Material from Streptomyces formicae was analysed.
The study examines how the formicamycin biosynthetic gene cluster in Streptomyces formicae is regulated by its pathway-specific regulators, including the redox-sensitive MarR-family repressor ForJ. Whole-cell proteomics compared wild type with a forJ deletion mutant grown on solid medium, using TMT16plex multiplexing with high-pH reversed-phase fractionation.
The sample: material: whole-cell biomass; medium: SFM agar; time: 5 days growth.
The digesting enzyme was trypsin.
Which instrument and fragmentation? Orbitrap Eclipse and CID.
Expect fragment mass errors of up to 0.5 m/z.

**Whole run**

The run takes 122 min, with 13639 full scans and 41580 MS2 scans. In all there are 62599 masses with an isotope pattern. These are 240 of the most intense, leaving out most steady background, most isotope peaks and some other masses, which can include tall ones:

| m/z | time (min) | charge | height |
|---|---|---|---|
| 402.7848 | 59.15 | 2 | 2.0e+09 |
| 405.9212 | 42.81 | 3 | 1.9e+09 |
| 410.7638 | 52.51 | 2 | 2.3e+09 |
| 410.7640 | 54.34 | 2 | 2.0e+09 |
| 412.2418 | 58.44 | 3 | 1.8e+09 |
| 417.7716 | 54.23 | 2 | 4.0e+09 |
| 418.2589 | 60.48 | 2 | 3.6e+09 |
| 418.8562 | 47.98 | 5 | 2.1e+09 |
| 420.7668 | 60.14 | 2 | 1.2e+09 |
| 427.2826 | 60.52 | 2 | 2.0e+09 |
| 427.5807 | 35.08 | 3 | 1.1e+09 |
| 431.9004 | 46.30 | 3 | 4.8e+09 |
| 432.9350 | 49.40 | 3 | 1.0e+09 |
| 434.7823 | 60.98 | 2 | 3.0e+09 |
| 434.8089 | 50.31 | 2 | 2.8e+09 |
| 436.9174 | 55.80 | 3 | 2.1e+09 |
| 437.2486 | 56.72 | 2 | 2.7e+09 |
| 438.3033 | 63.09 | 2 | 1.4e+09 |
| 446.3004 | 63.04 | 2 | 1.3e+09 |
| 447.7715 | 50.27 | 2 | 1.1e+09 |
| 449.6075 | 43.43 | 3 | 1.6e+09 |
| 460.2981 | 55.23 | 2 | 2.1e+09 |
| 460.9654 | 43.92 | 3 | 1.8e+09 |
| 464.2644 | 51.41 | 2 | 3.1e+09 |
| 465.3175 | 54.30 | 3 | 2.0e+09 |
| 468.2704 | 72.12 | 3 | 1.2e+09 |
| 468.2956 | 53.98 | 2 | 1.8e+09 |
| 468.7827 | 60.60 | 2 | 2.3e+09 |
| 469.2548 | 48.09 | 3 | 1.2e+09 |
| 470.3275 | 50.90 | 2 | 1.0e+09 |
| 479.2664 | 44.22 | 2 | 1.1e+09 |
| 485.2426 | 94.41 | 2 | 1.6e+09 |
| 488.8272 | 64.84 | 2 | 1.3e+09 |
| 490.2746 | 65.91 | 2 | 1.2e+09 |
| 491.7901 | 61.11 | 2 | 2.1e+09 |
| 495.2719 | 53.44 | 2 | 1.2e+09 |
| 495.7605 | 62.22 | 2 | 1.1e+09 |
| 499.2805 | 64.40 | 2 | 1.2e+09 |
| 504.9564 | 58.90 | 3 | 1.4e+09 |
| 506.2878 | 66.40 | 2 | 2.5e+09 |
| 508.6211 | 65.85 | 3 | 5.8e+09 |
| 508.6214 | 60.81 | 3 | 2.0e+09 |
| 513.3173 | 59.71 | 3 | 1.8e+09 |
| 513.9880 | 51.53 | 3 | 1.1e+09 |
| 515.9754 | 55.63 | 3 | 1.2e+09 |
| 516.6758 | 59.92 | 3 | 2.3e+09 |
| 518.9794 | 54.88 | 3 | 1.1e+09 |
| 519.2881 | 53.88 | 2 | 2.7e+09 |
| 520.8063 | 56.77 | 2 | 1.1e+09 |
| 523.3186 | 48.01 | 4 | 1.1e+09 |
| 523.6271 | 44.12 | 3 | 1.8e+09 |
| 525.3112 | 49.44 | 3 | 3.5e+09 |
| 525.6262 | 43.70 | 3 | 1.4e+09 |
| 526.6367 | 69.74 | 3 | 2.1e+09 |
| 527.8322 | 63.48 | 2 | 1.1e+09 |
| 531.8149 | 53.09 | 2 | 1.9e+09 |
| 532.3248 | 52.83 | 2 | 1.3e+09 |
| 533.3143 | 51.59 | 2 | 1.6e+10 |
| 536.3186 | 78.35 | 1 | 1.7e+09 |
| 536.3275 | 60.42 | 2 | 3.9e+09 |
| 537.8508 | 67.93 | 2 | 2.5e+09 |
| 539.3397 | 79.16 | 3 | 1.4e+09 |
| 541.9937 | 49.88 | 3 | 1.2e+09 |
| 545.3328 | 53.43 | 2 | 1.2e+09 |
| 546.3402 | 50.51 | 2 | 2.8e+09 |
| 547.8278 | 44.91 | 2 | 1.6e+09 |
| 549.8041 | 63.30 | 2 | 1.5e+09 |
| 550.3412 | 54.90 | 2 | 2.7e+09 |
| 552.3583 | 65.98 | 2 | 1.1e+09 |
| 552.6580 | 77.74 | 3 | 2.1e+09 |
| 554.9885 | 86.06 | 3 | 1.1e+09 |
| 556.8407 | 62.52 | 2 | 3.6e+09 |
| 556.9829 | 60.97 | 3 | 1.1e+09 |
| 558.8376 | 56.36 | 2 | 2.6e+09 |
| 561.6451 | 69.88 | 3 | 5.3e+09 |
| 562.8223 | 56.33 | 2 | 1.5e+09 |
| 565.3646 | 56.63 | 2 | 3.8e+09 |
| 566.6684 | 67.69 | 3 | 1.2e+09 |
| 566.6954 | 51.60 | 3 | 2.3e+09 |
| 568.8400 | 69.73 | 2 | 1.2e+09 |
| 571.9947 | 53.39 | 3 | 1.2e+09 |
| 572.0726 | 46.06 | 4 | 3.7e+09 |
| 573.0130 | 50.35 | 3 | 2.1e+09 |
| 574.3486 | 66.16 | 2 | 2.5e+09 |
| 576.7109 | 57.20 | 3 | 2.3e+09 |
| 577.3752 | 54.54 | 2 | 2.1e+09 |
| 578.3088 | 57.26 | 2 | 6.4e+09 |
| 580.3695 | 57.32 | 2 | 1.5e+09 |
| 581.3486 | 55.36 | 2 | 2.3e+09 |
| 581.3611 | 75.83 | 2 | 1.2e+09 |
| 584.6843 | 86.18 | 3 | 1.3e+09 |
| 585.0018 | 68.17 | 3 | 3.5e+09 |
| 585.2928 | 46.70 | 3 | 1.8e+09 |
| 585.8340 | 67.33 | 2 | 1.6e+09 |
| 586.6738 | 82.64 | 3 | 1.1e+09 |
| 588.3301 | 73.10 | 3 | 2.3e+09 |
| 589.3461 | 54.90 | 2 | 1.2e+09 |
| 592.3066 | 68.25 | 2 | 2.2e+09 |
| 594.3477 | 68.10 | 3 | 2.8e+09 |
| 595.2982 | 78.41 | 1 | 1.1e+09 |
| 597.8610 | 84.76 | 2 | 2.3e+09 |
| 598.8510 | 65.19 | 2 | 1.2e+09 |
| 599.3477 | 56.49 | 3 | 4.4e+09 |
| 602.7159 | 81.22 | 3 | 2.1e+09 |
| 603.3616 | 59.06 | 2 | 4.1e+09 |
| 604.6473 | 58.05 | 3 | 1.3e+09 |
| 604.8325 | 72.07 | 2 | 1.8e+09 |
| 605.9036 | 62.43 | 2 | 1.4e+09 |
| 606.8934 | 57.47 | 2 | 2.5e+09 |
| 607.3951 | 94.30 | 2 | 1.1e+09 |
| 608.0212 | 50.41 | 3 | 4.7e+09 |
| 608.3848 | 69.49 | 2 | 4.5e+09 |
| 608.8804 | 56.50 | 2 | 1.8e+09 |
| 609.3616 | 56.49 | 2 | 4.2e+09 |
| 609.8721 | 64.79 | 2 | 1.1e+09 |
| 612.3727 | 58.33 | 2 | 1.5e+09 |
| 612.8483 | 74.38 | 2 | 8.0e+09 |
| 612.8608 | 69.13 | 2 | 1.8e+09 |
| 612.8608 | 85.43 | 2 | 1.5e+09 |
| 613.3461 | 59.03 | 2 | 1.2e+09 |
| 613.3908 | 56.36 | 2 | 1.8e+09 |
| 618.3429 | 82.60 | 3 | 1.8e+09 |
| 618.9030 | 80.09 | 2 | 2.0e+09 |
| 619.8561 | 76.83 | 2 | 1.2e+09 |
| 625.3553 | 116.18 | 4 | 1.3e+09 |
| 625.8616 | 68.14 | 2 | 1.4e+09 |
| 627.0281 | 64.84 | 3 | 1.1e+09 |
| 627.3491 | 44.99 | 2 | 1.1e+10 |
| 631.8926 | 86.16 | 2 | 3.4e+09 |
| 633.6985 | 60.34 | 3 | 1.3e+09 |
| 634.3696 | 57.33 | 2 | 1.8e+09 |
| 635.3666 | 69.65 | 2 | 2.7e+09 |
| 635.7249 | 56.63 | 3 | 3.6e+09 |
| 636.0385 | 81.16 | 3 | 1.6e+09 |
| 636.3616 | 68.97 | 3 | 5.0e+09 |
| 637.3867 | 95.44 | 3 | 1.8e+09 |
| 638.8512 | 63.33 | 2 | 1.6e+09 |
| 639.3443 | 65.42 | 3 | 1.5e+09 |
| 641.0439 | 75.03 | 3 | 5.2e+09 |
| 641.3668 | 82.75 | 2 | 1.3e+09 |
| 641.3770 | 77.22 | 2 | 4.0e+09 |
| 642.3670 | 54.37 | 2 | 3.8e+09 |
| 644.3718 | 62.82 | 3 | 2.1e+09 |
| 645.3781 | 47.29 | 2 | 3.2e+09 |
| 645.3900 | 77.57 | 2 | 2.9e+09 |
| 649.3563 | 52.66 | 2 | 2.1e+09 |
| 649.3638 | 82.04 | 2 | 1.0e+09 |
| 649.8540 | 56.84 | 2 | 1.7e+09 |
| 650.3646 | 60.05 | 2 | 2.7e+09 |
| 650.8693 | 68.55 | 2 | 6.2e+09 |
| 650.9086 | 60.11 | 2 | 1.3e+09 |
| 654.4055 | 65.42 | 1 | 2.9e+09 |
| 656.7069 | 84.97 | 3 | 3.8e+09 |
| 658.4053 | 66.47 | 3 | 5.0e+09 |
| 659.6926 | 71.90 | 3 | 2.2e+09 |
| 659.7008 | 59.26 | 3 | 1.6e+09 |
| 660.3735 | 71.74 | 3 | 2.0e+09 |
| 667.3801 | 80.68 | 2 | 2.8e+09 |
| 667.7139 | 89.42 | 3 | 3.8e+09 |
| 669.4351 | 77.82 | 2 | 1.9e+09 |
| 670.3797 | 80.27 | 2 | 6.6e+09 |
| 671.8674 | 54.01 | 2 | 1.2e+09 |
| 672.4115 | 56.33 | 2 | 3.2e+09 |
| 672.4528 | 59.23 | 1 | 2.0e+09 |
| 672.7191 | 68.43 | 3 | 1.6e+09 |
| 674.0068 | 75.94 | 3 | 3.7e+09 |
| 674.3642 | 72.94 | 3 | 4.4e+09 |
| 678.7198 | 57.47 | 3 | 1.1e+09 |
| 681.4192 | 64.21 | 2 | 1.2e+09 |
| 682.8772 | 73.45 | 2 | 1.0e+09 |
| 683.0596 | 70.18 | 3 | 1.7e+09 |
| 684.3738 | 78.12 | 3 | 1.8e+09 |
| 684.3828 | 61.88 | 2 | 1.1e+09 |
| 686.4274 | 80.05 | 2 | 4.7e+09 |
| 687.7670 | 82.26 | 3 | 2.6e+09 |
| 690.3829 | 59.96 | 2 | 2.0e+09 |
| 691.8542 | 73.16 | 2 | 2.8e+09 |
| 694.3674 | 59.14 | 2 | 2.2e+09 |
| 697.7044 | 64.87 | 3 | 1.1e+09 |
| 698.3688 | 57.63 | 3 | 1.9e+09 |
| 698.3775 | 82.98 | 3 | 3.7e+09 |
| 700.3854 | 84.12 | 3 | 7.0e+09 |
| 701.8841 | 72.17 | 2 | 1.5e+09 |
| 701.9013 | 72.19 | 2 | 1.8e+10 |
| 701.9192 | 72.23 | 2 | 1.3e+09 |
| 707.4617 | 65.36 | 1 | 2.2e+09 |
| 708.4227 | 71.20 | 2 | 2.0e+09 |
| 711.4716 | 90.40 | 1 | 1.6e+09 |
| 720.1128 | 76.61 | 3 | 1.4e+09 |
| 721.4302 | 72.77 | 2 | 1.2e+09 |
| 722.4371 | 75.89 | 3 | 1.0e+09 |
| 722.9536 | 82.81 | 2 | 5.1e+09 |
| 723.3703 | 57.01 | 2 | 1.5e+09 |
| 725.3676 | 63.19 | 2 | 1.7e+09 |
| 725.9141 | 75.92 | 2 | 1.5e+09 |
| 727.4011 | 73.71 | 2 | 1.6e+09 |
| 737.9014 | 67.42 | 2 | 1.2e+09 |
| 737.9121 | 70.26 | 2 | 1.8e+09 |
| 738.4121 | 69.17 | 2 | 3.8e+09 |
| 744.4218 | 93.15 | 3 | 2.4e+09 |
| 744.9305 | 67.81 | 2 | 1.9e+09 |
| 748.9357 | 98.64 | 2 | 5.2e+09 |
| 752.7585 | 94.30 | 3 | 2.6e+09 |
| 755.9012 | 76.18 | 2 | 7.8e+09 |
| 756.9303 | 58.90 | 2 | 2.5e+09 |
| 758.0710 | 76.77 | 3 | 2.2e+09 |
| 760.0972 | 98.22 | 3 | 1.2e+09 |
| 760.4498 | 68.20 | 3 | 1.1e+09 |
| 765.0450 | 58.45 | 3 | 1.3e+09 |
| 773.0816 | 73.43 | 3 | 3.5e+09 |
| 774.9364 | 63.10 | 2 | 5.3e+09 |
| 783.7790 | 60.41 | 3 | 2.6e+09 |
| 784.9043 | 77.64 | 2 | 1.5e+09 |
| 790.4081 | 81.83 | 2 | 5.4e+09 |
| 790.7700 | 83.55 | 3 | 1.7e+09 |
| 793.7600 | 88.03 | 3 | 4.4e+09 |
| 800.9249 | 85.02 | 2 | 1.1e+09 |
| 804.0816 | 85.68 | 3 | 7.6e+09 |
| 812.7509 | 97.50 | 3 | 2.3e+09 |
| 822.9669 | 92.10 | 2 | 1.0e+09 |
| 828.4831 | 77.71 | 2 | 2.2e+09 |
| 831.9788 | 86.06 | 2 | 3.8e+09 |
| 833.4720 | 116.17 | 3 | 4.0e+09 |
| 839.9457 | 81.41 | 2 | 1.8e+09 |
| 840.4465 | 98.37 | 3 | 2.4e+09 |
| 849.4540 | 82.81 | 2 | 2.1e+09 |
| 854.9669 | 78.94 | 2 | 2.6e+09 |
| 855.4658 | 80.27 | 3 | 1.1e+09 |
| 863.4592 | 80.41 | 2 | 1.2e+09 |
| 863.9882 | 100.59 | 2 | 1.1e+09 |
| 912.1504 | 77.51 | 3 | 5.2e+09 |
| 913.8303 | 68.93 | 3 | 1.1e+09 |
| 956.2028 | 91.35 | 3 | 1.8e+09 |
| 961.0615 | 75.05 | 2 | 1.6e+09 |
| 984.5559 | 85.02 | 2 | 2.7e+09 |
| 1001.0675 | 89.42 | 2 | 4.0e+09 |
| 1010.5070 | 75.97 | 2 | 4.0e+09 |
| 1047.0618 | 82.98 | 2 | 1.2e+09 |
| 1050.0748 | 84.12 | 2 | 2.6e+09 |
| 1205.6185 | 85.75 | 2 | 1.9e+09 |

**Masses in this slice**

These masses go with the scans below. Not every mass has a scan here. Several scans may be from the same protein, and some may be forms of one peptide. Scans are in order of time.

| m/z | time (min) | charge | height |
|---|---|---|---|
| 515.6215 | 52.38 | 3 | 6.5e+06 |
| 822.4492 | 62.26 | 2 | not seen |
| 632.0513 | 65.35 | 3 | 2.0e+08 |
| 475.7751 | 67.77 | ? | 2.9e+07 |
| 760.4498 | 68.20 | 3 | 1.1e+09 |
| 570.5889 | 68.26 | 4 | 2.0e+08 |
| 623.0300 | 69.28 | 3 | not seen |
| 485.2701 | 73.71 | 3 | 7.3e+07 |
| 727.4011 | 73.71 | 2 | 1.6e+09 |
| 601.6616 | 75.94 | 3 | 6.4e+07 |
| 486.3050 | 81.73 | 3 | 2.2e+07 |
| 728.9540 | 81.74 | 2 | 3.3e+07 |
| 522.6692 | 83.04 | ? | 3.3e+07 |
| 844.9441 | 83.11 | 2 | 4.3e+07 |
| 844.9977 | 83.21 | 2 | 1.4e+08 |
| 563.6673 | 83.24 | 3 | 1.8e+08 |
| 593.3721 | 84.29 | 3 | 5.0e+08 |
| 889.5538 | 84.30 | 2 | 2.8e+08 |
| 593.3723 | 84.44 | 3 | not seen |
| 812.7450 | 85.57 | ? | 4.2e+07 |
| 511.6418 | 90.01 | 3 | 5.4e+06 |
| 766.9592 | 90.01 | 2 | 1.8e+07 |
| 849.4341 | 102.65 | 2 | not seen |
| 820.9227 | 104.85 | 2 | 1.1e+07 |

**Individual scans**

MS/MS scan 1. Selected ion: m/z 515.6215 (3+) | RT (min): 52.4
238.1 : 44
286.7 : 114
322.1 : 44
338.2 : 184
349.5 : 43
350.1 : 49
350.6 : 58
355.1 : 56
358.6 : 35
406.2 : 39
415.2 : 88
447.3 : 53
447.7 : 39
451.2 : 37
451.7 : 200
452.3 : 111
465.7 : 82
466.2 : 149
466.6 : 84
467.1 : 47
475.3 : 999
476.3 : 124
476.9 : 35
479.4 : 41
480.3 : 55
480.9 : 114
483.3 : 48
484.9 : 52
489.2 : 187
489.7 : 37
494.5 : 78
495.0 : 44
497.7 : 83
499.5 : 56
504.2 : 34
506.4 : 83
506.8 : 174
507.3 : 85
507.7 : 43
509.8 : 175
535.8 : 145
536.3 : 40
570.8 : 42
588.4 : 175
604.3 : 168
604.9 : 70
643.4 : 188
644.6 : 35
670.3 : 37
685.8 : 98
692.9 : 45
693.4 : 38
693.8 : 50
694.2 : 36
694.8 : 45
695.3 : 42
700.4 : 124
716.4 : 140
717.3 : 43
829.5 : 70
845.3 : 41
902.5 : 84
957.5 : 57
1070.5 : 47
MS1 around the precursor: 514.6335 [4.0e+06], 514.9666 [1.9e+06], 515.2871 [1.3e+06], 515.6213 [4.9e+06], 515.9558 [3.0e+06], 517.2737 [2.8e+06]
Peptide: [TMTpro]-GLPAGEQIHYR - firm
Fragment matches: 338.2 [y2] | 588.4 [y4] | 716.4 [y5] | 358.6 [y5++] | 902.5 [y7] | 451.7 [y7++] | 286.7 [b3++] | 643.4 [b4] | 700.4 [b5] | 829.5 [b6] | 415.2 [b6++] | 957.5 [b7] | 479.4 [b7++] | 604.3 [b9++] | 685.8 [b10++] | 447.3 [a2] | 475.3 [b2 or y3] | 535.8 [y9++ or b8++] | 509.8 [parent-H2O+++] | 644.6 [b4 13C] | 717.3 [y5 13C]

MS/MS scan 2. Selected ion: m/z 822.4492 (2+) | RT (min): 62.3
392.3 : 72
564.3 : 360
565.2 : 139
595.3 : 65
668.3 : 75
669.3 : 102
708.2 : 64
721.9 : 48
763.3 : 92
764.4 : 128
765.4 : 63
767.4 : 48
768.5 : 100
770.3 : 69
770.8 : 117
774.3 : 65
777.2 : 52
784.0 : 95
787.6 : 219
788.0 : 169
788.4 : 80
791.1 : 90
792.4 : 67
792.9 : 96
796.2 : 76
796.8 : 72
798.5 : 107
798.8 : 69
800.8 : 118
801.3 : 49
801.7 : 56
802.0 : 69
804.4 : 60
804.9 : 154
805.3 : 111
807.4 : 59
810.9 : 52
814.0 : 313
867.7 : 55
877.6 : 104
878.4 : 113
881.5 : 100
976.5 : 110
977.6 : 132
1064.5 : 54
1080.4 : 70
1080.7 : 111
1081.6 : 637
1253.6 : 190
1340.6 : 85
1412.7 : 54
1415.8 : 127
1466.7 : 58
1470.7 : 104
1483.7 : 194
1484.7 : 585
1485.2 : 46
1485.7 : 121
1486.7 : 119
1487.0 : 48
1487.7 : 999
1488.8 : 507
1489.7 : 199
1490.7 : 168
Peptide: [TMTpro]-SGDTVLVSSGVYR - fair
Fragment matches: 668.3 [y6] | 767.4 [y7] | 1080.7 [y10] | 392.3 [b1] | 564.3 [b3] | 764.4 [b5] | 877.6 [b6] | 976.5 [b7] | 565.2 [b3 13C] | 765.4 [b5 13C]

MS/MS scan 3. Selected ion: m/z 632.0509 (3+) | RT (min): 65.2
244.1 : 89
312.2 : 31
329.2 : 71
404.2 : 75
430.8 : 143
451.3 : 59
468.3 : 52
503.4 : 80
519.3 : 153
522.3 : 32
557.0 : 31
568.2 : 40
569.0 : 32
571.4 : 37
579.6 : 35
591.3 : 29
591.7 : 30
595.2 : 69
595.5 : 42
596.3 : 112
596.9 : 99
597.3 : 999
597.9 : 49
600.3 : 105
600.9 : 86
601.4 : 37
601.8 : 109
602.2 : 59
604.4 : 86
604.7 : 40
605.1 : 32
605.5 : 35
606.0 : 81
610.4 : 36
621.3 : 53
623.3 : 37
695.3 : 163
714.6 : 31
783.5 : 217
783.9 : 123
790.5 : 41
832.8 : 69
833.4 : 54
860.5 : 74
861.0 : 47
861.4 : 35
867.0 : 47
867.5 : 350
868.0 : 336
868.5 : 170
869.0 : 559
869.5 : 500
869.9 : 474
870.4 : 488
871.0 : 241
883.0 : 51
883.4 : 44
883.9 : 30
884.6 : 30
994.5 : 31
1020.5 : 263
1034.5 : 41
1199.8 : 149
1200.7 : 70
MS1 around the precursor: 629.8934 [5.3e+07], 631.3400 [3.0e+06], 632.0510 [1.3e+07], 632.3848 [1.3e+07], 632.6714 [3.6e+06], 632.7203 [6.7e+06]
Peptide: [TMTpro]-YQVPIEVK[TMTpro]PGR - tentative
Fragment matches: 329.2 [y3] | 430.8 [y5++] | 1199.8 [y8] | 600.3 [y8++] | 468.3 [b1] | 596.3 [b2] | 695.3 [b3] | 1034.5 [b6] | 783.5 [b8++] | 312.2 [y3-NH3] | 1200.7 [y8 13C]

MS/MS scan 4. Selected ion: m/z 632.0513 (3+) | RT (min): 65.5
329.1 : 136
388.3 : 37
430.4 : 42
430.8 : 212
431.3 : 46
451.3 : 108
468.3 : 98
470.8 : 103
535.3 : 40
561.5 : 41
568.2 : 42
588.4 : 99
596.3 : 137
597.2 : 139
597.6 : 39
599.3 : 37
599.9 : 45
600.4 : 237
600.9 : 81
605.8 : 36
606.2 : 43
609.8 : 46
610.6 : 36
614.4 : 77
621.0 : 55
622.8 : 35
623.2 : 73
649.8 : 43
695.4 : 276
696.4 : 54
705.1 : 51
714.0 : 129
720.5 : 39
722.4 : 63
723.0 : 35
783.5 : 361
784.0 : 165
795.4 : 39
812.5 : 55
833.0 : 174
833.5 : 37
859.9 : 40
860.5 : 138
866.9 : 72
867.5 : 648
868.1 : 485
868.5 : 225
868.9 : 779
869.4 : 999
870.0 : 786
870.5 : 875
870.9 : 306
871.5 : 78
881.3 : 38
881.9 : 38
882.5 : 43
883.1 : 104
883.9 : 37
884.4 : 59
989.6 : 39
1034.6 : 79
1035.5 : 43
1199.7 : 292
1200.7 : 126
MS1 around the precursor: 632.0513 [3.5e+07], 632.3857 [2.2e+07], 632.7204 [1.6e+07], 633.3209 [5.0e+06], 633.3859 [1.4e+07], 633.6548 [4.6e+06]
Peptide: [TMTpro]-YQVPIEVK[TMTpro]PGR - firm
Fragment matches: 329.1 [y3] | 430.8 [y5++] | 989.6 [y6] | 1199.7 [y8] | 600.4 [y8++] | 649.8 [y9++] | 714.0 [y10++] | 468.3 [b1] | 596.3 [b2] | 695.4 [b3] | 1034.6 [b6] | 783.5 [b8++] | 860.5 [y5 or b10++] | 696.4 [b3 13C] | 1035.5 [b6 13C] | 1200.7 [y8 13C]

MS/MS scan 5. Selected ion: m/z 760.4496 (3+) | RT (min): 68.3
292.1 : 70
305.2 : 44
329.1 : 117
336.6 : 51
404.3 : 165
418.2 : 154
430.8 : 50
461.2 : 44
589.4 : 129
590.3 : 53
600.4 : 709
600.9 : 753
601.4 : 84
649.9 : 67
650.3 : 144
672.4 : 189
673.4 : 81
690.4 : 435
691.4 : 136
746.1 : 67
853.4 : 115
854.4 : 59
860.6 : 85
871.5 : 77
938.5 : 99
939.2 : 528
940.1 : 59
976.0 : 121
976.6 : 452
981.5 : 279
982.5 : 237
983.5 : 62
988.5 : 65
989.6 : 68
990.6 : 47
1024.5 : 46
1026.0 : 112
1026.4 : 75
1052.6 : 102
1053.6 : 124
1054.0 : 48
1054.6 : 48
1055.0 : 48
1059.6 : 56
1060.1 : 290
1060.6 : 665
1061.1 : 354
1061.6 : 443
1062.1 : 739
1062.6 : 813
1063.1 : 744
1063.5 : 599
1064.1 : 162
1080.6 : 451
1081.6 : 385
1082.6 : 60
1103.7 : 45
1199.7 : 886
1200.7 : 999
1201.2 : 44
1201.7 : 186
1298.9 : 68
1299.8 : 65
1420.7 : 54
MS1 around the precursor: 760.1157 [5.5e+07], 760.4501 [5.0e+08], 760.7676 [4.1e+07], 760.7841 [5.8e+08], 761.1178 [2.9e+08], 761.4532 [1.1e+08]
Relative to scan 4, this peptide measures about 385.19 Da heavier. The peaks in common include scan 4's y3, y5++, y6, y8 and y8++. Moved by the same mass, divided by the ion's charge: that scan's b1 to 853.4 (b6 here), b2 to 981.5 (b7 here), b3 to 1080.6 (b8 here), b8++ to 976.0 (b13++ here).
Peptide: [TMTpro]-VGGATYQVPIEVK[TMTpro]PGR - firm
Fragment matches: 329.1 [y3] | 860.6 [y5] | 430.8 [y5++] | 989.6 [y6] | 1199.7 [y8] | 600.4 [y8++] | 1298.9 [y9] | 650.3 [y9++] | 938.5 [y15++] | 404.3 [b1] | 461.2 [b2] | 690.4 [b5] | 853.4 [b6] | 981.5 [b7] | 1080.6 [b8] | 976.0 [b13++] | 1024.5 [b14++] | 1053.6 [b15++] | 672.4 [b5-H2O] | 1062.6 [b8-H2O] | 589.4 [b4 or b9++] | 673.4 [b5-H2O 13C] | 691.4 [b5 13C] | 854.4 [b6 13C] | 990.6 [y6 13C] | 1081.6 [b8 13C] | 1299.8 [y9 13C]

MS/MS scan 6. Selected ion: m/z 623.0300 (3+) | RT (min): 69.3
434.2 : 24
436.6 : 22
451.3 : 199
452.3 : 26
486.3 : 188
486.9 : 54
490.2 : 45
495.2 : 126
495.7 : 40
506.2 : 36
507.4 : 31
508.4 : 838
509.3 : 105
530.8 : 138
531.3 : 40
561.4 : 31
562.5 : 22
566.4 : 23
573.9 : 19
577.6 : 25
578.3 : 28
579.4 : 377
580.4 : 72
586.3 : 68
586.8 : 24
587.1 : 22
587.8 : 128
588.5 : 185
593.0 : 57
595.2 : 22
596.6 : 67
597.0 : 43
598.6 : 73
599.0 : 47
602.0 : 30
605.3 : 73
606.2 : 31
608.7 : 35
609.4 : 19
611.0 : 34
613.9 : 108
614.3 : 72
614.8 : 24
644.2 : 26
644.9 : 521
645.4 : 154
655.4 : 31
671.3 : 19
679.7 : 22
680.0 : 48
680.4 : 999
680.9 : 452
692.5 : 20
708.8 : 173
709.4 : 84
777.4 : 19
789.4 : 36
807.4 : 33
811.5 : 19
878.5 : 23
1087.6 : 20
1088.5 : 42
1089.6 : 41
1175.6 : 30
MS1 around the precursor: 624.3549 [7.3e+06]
Peptide: [TMTpro]-AAVDGATVADIAGK[TMTpro] - firm
Fragment matches: 451.3 [y1] | 508.4 [y2] | 579.4 [y3] | 692.5 [y4] | 807.4 [y5] | 878.5 [y6] | 495.2 [b8++] | 1175.6 [b10] | 588.5 [b10++] | 644.9 [b11++] | 680.4 [b12++] | 708.8 [b13++] | 561.4 [y3-H2O] | 486.3 [b8-H2O++] | 530.8 [b9++ or y8-H2O++] | 452.3 [y1 13C] | 509.3 [y2 13C] | 580.4 [y3 13C]

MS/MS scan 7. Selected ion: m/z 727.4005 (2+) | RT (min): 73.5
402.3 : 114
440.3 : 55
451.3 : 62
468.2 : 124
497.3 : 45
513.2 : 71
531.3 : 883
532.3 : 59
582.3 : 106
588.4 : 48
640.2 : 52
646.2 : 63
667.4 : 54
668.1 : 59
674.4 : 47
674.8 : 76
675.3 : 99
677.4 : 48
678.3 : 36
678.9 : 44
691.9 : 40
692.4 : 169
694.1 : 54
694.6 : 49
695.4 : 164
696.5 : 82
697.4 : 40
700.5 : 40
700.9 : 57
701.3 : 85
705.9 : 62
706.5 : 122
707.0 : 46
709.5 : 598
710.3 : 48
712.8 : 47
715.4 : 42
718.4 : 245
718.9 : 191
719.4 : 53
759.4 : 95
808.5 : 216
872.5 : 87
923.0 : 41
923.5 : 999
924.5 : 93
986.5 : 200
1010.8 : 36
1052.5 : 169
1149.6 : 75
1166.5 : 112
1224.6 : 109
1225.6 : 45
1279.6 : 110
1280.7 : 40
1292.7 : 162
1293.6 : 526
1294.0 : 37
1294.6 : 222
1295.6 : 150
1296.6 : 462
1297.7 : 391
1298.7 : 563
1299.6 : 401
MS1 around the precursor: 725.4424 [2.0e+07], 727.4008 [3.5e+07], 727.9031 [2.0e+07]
Peptide: [TMTpro]-YNLLDENLR - firm
Fragment matches: 402.3 [y3] | 531.3 [y4] | 646.2 [y5] | 759.4 [y6] | 872.5 [y7] | 986.5 [y8] | 468.2 [b1] | 582.3 [b2] | 695.4 [b3] | 808.5 [b4] | 923.5 [b5] | 1052.5 [b6] | 1166.5 [b7] | 1279.6 [b8] | 513.2 [y4-H2O] | 677.4 [b3-H2O] | 1149.6 [b7-NH3] | 440.3 [a1] | 667.4 [a3] | 718.4 [parent-H2O++] | 532.3 [y4 13C] | 696.5 [b3 13C] | 924.5 [b5 13C] | 1280.7 [b8 13C]

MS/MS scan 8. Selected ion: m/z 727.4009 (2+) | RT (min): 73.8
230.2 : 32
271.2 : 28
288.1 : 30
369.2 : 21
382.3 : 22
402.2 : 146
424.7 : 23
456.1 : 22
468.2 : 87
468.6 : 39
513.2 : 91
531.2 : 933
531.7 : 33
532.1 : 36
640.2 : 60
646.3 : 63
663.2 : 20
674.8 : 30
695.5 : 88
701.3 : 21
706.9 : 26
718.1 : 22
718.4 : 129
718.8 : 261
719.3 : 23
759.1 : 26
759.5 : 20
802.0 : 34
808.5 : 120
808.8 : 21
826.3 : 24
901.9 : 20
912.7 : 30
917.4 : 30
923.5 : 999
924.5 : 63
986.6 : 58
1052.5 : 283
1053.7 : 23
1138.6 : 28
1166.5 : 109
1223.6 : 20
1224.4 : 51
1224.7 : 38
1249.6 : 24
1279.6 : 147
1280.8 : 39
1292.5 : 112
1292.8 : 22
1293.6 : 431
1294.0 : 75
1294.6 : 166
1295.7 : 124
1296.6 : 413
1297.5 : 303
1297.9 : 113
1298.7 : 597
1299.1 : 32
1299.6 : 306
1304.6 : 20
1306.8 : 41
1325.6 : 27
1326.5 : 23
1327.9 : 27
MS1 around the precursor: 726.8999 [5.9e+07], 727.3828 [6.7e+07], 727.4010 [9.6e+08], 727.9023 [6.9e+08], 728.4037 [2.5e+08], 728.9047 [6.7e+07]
The same precursor as scan 7 and at about the same time. Recurring here: scan 7's b6, b7, b8, y3, y4, y5, y6 and y8.
Peptide: [TMTpro]-YNLLDENLR - firm
Fragment matches: 288.1 [y2] | 402.2 [y3] | 531.2 [y4] | 646.3 [y5] | 759.5 [y6] | 986.6 [y8] | 468.2 [b1] | 695.5 [b3] | 808.5 [b4] | 923.5 [b5] | 1052.5 [b6] | 1166.5 [b7] | 1279.6 [b8] | 271.2 [y2-NH3] | 513.2 [y4-H2O] | 1138.6 [a7] | 718.4 [parent-H2O++] | 924.5 [b5 13C] | 1053.7 [b6 13C] | 1280.8 [b8 13C]

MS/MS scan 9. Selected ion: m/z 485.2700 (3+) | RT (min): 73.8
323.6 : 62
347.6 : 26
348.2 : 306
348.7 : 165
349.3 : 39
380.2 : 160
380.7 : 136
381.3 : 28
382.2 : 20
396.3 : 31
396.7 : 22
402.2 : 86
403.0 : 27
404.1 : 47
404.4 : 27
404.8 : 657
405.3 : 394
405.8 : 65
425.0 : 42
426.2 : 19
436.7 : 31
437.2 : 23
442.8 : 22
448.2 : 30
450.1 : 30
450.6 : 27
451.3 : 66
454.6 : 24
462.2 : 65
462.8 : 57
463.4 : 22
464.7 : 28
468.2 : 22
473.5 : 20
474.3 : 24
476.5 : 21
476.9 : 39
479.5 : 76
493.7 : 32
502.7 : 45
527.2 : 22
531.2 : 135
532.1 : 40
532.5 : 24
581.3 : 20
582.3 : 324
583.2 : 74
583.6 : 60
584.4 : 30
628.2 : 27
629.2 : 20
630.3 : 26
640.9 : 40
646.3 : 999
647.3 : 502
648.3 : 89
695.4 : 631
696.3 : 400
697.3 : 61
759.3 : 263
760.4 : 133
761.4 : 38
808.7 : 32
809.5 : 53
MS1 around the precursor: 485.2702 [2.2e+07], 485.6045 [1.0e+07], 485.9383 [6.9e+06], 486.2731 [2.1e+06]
Same neutral mass as scan 8, at another charge and at about the same time. Shared peaks include scan 8's b1, b3, y3, y4, y5 and y6.
Peptide: [TMTpro]-YNLLDENLR - firm
Fragment matches: 402.2 [y3] | 531.2 [y4] | 646.3 [y5] | 759.3 [y6] | 380.2 [y6++] | 468.2 [b1] | 582.3 [b2] | 695.4 [b3] | 348.2 [b3++] | 404.8 [b4++] | 532.1 [y4 13C] | 583.2 [b2 13C] | 647.3 [y5 13C] | 760.4 [y6 13C]

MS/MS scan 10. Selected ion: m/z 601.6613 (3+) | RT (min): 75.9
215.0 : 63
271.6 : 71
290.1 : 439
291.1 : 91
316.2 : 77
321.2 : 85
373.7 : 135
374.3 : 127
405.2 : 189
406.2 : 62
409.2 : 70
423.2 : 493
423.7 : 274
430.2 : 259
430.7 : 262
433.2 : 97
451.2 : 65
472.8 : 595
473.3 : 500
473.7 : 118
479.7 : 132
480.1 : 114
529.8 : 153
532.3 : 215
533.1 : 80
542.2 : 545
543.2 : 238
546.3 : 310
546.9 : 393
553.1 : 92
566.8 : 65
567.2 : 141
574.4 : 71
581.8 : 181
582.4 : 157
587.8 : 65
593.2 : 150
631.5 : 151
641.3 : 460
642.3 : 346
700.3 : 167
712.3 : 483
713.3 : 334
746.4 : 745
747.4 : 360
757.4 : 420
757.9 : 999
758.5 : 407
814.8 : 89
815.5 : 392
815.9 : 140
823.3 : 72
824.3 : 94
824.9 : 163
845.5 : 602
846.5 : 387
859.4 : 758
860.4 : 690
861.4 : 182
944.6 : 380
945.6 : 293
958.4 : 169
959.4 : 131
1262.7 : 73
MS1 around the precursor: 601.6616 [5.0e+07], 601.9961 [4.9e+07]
Peptide: [TMTpro]-QVVDVVFAVHDDR - firm
Fragment matches: 290.1 [y2] | 405.2 [y3] | 542.2 [y4] | 271.6 [y4++] | 641.3 [y5] | 321.2 [y5++] | 712.3 [y6] | 859.4 [y7] | 430.7 [y7++] | 958.4 [y8] | 479.7 [y8++] | 529.8 [y9++] | 433.2 [b1] | 532.3 [b2] | 316.2 [b3++] | 746.4 [b4] | 373.7 [b4++] | 845.5 [b5] | 944.6 [b6] | 472.8 [b6++] | 546.3 [b7++] | 581.8 [b8++] | 700.3 [b10++] | 757.9 [b11++] | 814.8 [b12++] | 631.5 [b3 or b9++] | 406.2 [y3 13C] | 543.2 [y4 13C] | 747.4 [b4 13C] | 846.5 [b5 13C] | 945.6 [b6 13C] | 959.4 [y8 13C]

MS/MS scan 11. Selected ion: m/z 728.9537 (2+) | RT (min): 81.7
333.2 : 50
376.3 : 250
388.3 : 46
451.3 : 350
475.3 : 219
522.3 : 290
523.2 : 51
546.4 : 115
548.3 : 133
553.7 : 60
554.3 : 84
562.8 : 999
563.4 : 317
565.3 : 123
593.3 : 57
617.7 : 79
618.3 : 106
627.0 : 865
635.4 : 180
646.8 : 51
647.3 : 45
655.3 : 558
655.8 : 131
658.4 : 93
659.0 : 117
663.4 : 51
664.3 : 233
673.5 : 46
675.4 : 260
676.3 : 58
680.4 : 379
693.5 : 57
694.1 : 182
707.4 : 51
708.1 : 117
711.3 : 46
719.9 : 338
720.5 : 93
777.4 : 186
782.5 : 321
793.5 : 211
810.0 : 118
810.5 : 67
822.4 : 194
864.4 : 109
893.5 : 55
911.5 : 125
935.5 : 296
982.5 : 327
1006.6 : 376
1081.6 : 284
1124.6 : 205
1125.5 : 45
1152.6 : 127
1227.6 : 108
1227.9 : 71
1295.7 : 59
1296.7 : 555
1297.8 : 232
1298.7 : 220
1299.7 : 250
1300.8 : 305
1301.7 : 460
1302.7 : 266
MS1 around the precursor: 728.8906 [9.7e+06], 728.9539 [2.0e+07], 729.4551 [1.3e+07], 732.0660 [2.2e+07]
Peptide: [TMTpro]-AVAEFLAK[TMTpro] - firm
Fragment matches: 451.3 [y1] | 522.3 [y2] | 635.4 [y3] | 782.5 [y4] | 911.5 [y5] | 982.5 [y6] | 1081.6 [y7] | 376.3 [b1] | 475.3 [b2] | 546.4 [b3] | 675.4 [b4] | 822.4 [b5] | 935.5 [b6] | 1006.6 [b7] | 618.3 [y3-NH3] | 893.5 [y5-H2O] | 647.3 [a4] | 719.9 [parent-H2O++] | 523.2 [y2 13C] | 676.3 [b4 13C]

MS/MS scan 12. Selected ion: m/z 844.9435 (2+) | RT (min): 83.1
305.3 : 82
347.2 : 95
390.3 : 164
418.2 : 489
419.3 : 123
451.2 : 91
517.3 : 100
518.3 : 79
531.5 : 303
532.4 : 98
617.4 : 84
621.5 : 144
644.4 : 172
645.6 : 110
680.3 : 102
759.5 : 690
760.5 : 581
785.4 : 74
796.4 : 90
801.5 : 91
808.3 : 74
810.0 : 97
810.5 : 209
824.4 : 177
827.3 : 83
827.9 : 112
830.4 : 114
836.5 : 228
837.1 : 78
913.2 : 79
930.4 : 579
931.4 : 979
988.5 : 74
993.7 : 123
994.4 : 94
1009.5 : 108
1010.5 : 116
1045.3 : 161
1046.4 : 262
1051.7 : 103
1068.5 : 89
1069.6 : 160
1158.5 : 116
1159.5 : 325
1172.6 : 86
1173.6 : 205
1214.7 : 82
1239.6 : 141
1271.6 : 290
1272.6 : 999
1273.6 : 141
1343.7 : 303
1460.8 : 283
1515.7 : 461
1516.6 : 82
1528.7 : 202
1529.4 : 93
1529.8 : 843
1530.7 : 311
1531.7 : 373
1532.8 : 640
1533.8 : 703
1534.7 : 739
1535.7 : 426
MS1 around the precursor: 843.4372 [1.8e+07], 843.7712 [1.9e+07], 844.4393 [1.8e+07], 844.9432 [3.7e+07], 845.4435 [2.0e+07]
Peptide: [TMTpro]-LLLDAYGYEGDR - firm
Fragment matches: 347.2 [y3] | 930.4 [y8] | 1045.3 [y9] | 1158.5 [y10] | 1271.6 [y11] | 418.2 [b1] | 531.5 [b2] | 644.4 [b3] | 759.5 [b4] | 830.4 [b5] | 993.7 [b6] | 913.2 [y8-NH3] | 390.3 [a1] | 419.3 [b1 13C] | 532.4 [b2 13C]

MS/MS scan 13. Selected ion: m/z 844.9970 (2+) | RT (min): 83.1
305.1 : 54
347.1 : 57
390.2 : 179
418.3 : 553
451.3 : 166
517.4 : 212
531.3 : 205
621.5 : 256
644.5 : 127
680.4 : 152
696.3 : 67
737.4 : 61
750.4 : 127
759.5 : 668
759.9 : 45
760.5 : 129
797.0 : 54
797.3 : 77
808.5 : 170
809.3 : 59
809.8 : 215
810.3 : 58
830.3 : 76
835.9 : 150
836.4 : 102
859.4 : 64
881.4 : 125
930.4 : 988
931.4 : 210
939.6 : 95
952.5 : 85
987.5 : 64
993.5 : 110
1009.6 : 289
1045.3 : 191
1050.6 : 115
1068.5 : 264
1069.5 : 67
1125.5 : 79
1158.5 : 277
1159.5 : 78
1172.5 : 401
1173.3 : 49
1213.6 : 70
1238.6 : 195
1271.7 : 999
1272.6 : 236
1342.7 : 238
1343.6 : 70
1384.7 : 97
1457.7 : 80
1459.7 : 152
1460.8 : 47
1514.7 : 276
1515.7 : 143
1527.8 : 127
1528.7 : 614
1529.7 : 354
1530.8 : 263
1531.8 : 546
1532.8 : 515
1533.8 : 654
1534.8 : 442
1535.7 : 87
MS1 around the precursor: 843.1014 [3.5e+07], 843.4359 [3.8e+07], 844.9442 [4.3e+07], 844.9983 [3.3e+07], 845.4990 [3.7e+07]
Peptide: [TMTpro]-IVYGAMEGLK[TMTpro] - firm
Fragment matches: 451.3 [y1] | 621.5 [y3] | 750.4 [y4] | 881.4 [y5] | 952.5 [y6] | 1009.6 [y7] | 1172.5 [y8] | 1271.7 [y9] | 418.3 [b1] | 517.4 [b2] | 680.4 [b3] | 737.4 [b4] | 808.5 [b5] | 939.6 [b6] | 1068.5 [b7] | 1125.5 [b8] | 1238.6 [b9] | 390.2 [a1] | 835.9 [parent-H2O++] | 1069.5 [b7 13C] | 1272.6 [y9 13C]

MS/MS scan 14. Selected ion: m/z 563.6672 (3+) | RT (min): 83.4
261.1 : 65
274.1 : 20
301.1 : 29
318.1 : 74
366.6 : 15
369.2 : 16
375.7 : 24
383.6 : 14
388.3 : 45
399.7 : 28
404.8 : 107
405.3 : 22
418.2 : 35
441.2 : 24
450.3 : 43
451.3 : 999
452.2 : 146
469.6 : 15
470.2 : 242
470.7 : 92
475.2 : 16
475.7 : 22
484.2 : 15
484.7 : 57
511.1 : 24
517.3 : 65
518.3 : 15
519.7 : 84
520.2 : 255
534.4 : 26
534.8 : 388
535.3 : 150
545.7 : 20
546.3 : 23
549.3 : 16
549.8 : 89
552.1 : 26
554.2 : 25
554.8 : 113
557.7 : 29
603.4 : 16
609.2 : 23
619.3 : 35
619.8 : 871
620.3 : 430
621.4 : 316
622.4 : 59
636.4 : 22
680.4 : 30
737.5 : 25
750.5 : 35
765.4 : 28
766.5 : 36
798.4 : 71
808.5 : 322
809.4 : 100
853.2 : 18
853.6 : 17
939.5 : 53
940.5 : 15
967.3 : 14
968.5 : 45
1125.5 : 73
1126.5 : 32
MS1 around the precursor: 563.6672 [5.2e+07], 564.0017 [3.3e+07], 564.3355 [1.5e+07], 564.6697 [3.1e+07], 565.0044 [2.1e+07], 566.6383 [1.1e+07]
Same neutral mass as scan 13, at another charge and at about the same time. Shared peaks include that scan's b3, b4, b5, b6, b8, y1, y3 and y4.
Peptide: [TMTpro]-IVYGAMEGLK[TMTpro] - firm
Fragment matches: 451.3 [y1] | 621.4 [y3] | 750.5 [y4] | 375.7 [y4++] | 441.2 [y5++] | 636.4 [y9++] | 418.2 [b1] | 517.3 [b2] | 680.4 [b3] | 737.5 [b4] | 808.5 [b5] | 404.8 [b5++] | 939.5 [b6] | 470.2 [b6++] | 534.8 [b7++] | 1125.5 [b8] | 619.8 [b9++] | 554.8 [b8-H2O++ or b8-NH3++] | 452.2 [y1 13C] | 518.3 [b2 13C] | 622.4 [y3 13C] | 809.4 [b5 13C] | 940.5 [b6 13C] | 1126.5 [b8 13C]

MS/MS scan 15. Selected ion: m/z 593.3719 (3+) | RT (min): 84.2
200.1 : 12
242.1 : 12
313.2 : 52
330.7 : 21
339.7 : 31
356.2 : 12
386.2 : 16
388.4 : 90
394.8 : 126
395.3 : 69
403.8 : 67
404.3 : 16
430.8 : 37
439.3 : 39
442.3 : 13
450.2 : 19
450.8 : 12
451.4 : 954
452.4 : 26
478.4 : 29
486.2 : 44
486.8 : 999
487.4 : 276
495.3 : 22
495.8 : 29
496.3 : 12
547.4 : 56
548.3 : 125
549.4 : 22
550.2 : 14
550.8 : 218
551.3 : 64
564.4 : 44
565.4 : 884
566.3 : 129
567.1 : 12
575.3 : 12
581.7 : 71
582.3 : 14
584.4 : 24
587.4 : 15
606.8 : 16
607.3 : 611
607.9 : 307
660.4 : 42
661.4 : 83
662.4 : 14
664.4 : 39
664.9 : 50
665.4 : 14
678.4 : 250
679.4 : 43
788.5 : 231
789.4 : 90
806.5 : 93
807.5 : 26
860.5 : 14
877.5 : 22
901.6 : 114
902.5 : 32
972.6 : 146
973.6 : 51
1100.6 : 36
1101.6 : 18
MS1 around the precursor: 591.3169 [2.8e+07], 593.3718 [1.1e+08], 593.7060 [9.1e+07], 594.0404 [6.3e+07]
Peptide: [TMTpro]-LELQLAQLNK[TMTpro] - firm
Fragment matches: 565.4 [y2] | 678.4 [y3] | 339.7 [y3++] | 806.5 [y4] | 403.8 [y4++] | 877.5 [y5] | 439.3 [y5++] | 495.8 [y6++] | 788.5 [b4] | 901.6 [b5] | 972.6 [b6] | 486.8 [b6++] | 1100.6 [b7] | 550.8 [b7++] | 607.3 [b8++] | 664.4 [b9++] | 548.3 [y2-NH3] | 661.4 [y3-NH3] | 394.8 [b4++ or y4-H2O++] | 451.4 [y1 or b5++] | 549.4 [y2-NH3 13C] | 566.3 [y2 13C] | 662.4 [y3-NH3 13C] | 679.4 [y3 13C] | 807.5 [y4 13C] | 902.5 [b5 13C] | 1101.6 [b7 13C]

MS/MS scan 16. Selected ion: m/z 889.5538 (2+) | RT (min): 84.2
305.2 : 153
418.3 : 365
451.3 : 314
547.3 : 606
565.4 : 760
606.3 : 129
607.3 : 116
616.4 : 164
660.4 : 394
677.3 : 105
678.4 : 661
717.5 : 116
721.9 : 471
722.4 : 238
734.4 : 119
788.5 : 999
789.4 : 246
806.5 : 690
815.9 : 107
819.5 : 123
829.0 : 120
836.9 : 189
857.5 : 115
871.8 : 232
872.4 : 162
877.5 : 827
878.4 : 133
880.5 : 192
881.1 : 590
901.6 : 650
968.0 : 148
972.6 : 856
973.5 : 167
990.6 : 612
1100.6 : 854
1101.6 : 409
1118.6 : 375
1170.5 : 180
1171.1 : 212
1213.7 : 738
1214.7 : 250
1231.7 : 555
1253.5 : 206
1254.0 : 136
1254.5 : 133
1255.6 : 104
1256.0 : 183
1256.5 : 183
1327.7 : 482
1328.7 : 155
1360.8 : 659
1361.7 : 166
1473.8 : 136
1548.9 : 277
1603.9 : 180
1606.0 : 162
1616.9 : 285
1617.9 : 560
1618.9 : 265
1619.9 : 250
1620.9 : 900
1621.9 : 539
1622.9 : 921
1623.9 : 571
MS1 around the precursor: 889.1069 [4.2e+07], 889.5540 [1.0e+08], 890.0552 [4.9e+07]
The same neutral mass as scan 15, at another charge and at about the same time. Shared peaks include that scan's b4, b5, b6, b7, y2, y3, y4 and y5.
Peptide: [TMTpro]-LELQLAQLNK[TMTpro] - firm
Fragment matches: 451.3 [y1] | 565.4 [y2] | 678.4 [y3] | 806.5 [y4] | 877.5 [y5] | 990.6 [y6] | 1118.6 [y7] | 1231.7 [y8] | 616.4 [y8++] | 1360.8 [y9] | 418.3 [b1] | 547.3 [b2] | 660.4 [b3] | 788.5 [b4] | 901.6 [b5] | 972.6 [b6] | 1100.6 [b7] | 1213.7 [b8] | 1327.7 [b9] | 880.5 [parent-H2O++] | 789.4 [b4 13C] | 878.4 [y5 13C] | 973.5 [b6 13C] | 1101.6 [b7 13C] | 1328.7 [b9 13C] | 1361.7 [y9 13C]

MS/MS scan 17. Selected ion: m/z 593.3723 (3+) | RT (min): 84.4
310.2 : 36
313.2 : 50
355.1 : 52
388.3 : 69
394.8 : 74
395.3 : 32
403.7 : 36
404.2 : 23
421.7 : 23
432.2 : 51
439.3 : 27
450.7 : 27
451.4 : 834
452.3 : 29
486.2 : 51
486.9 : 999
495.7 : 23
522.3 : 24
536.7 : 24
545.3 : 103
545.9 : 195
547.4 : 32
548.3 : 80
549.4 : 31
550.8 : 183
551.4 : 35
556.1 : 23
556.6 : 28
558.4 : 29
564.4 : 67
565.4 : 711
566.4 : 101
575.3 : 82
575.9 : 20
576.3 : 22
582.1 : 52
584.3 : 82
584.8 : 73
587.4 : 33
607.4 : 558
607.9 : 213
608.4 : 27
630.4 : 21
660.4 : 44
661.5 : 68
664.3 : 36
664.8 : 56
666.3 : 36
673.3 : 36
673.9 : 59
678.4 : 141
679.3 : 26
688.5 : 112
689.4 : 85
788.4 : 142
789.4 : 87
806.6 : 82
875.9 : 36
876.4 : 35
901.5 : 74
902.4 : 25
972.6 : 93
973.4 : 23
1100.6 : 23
Same precursor as scan 15 and at about the same time. The peaks in common include scan 15's b6++, b7, b7++, b8++, y2, y3, y4 and y5++.
Peptide: [TMTpro]-LELQLAQLNK[TMTpro] - firm
Fragment matches: 565.4 [y2] | 678.4 [y3] | 806.6 [y4] | 439.3 [y5++] | 788.4 [b4] | 901.5 [b5] | 972.6 [b6] | 486.9 [b6++] | 1100.6 [b7] | 550.8 [b7++] | 607.4 [b8++] | 451.4 [y1 or b5++] | 566.4 [y2 13C] | 679.3 [y3 13C] | 789.4 [b4 13C] | 902.4 [b5 13C]

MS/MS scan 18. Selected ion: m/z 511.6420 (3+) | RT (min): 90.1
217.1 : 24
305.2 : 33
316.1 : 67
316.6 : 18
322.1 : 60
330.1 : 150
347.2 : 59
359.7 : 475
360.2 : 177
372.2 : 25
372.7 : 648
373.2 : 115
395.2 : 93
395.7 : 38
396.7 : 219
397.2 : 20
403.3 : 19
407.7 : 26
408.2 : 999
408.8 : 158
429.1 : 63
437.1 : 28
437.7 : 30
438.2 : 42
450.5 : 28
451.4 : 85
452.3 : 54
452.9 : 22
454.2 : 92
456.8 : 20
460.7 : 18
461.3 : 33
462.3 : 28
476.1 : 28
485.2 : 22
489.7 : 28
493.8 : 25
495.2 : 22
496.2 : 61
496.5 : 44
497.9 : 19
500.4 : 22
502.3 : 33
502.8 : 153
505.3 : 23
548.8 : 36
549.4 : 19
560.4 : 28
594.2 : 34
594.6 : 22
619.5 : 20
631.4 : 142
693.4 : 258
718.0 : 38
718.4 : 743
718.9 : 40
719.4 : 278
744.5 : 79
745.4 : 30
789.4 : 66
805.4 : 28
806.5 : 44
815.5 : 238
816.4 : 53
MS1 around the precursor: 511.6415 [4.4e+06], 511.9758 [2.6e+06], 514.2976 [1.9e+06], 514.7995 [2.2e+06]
Peptide: [TMTpro]-GVVALAPIADFR - firm
Fragment matches: 322.1 [y2] | 437.1 [y3] | 718.4 [y6] | 359.7 [y6++] | 789.4 [y7] | 395.2 [y7++] | 461.3 [b2] | 560.4 [b3] | 631.4 [b4] | 744.5 [b5] | 372.7 [b5++] | 815.5 [b6] | 408.2 [b6++] | 456.8 [b7++] | 548.8 [b9++] | 745.4 [b5 13C] | 816.4 [b6 13C]

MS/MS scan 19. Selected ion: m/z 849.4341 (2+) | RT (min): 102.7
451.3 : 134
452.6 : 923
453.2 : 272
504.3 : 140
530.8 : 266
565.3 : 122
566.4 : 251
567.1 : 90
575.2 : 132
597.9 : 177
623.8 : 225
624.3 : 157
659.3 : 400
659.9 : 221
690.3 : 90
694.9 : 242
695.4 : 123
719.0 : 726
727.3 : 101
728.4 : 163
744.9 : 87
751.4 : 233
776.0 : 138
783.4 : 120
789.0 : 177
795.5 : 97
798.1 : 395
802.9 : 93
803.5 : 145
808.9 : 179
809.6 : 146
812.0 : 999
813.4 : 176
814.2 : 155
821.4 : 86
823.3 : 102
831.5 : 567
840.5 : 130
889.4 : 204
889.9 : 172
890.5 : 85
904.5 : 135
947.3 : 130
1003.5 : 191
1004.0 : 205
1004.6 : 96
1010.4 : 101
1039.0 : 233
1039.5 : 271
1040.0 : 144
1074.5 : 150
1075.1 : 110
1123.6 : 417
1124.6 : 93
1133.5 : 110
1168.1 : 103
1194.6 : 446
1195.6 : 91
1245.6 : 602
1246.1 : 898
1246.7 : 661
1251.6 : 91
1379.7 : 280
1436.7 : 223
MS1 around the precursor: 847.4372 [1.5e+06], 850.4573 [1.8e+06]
Peptide: [TMTpro]-FLWSGDIAGQGWG - firm
Fragment matches: 504.3 [y5] | 575.2 [y6] | 803.5 [y8] | 947.3 [y10] | 1133.5 [y11] | 1246.7 [y12] | 565.3 [b2] | 751.4 [b3] | 1010.4 [b6] | 1123.6 [b7] | 1194.6 [b8] | 1251.6 [b9] | 1379.7 [b10] | 1436.7 [b11] | 840.5 [parent-H2O++] | 1124.6 [b7 13C] | 1195.6 [b8 13C]

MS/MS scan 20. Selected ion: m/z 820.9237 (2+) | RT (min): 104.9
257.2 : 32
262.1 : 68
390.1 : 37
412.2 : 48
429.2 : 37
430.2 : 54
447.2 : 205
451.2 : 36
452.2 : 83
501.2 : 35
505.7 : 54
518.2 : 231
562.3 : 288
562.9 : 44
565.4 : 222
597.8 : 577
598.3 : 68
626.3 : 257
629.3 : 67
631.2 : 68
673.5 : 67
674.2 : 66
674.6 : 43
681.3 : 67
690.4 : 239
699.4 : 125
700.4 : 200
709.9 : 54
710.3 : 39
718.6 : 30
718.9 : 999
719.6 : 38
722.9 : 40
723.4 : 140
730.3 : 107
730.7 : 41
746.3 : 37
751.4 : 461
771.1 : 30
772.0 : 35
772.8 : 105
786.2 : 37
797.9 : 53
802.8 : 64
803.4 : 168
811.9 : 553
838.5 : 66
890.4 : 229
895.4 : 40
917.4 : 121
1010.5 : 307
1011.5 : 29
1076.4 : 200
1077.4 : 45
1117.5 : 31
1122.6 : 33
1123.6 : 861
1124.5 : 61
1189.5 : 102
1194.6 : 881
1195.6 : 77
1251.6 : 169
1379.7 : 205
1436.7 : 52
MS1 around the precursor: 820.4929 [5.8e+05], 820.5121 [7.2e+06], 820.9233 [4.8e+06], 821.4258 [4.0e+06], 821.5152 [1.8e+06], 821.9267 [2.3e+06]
Against scan 19, this peptide measures about 57.02 Da lighter. Recurring here: scan 19's b2, b3, b6, b7, b8, b9, b10 and b11. Moved by the same mass: scan 19's y5 to 447.2 (y4 here), y6 to 518.2 (y5 here), y8 to 746.3 (y7 here), y10 to 890.4 (y9 here), y11 to 1076.4 (y10 here).
Peptide: [TMTpro]-FLWSGDIAGQGW - firm
Fragment matches: 262.1 [y2] | 390.1 [y3] | 447.2 [y4] | 518.2 [y5] | 631.2 [y6] | 746.3 [y7] | 803.4 [y8] | 890.4 [y9] | 1076.4 [y10] | 1189.5 [y11] | 452.2 [b1] | 565.4 [b2] | 751.4 [b3] | 838.5 [b4] | 895.4 [b5] | 1010.5 [b6] | 1123.6 [b7] | 1194.6 [b8] | 1251.6 [b9] | 1379.7 [b10] | 1436.7 [b11] | 429.2 [y4-H2O] | 430.2 [y4-NH3] | 501.2 [y5-NH3] | 723.4 [a3] | 811.9 [parent-H2O++] | 1011.5 [b6 13C] | 1077.4 [y10 13C] | 1124.5 [b7 13C] | 1195.6 [b8 13C]

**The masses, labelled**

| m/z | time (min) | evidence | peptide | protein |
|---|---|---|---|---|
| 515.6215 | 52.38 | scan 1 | [TMTpro]-GLPAGEQIHYR | Putative secreted alkaline phosphatase (A0A291Q135) |
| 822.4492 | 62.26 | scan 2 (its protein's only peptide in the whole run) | [TMTpro]-SGDTVLVSSGVYR (uncertain) | Right handed beta helix domain-containing protein (A0A291Q157), if the peptide is right (rests on one peptide) |
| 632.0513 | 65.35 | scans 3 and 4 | [TMTpro]-YQVPIEVK[TMTpro]PGR | rpsG |
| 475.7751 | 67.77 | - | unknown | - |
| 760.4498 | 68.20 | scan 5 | [TMTpro]-VGGATYQVPIEVK[TMTpro]PGR | rpsG |
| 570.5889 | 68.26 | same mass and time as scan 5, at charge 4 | [TMTpro]-VGGATYQVPIEVK[TMTpro]PGR | rpsG |
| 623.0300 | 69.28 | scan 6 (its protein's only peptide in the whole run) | [TMTpro]-AAVDGATVADIAGK[TMTpro] | Putative two-component system response regulator (A0A291Q762) (rests on one peptide) |
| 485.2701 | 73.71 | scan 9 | [TMTpro]-YNLLDENLR | Putative secreted alkaline phosphatase (A0A291Q135) |
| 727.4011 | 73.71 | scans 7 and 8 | [TMTpro]-YNLLDENLR | Putative secreted alkaline phosphatase (A0A291Q135) |
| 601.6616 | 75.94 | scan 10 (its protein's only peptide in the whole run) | [TMTpro]-QVVDVVFAVHDDR | DNA double-strand break repair Rad50 ATPase (A0A291QIF9) (rests on one peptide) |
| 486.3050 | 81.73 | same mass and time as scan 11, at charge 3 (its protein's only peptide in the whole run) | [TMTpro]-AVAEFLAK[TMTpro] | Putative ntegral membrane protein (A0A291QEN4) (rests on one peptide) |
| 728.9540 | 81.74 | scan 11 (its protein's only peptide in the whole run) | [TMTpro]-AVAEFLAK[TMTpro] | Putative ntegral membrane protein (A0A291QEN4) (rests on one peptide) |
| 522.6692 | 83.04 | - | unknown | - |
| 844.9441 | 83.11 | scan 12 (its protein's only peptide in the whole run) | [TMTpro]-LLLDAYGYEGDR | Aminoglycoside phosphotransferase (A0A291Q2K8) (rests on one peptide) |
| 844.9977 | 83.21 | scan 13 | [TMTpro]-IVYGAMEGLK[TMTpro] | rpsG |
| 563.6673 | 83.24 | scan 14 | [TMTpro]-IVYGAMEGLK[TMTpro] | rpsG |
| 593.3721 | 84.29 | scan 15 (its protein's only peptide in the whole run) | [TMTpro]-LELQLAQLNK[TMTpro] | PspA/IM30 family protein (A0A291Q5U6) (rests on one peptide) |
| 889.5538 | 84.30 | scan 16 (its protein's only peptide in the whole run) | [TMTpro]-LELQLAQLNK[TMTpro] | PspA/IM30 family protein (A0A291Q5U6) (rests on one peptide) |
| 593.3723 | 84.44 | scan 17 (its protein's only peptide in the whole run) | [TMTpro]-LELQLAQLNK[TMTpro] | PspA/IM30 family protein (A0A291Q5U6) (rests on one peptide) |
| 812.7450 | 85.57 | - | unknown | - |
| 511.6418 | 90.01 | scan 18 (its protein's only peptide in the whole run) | [TMTpro]-GVVALAPIADFR | Putative lipase/esterase (A0A291QCH5) (rests on one peptide) |
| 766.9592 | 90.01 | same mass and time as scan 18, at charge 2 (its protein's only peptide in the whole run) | [TMTpro]-GVVALAPIADFR | Putative lipase/esterase (A0A291QCH5) (rests on one peptide) |
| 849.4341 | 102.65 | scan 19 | [TMTpro]-FLWSGDIAGQGWG | Putative secreted alkaline phosphatase (A0A291Q135) |
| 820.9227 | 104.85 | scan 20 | [TMTpro]-FLWSGDIAGQGW | Putative secreted alkaline phosphatase (A0A291Q135) |

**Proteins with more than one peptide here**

- Scans 1, 7, 8, 9, 19 and 20: 4 peptides of Putative secreted alkaline phosphatase (KY5_0421, A0A291Q135). These scans cover residues 107-117, 150-162 and 233-241 of its 526 residues.
- Scans 4, 5, 13 and 14: 3 peptides of Small ribosomal subunit protein uS7 (rpsG, A0A291QDM7). These scans cover residues 42-51 and 80-95 of its 156 residues. Scan 3 may belong here too.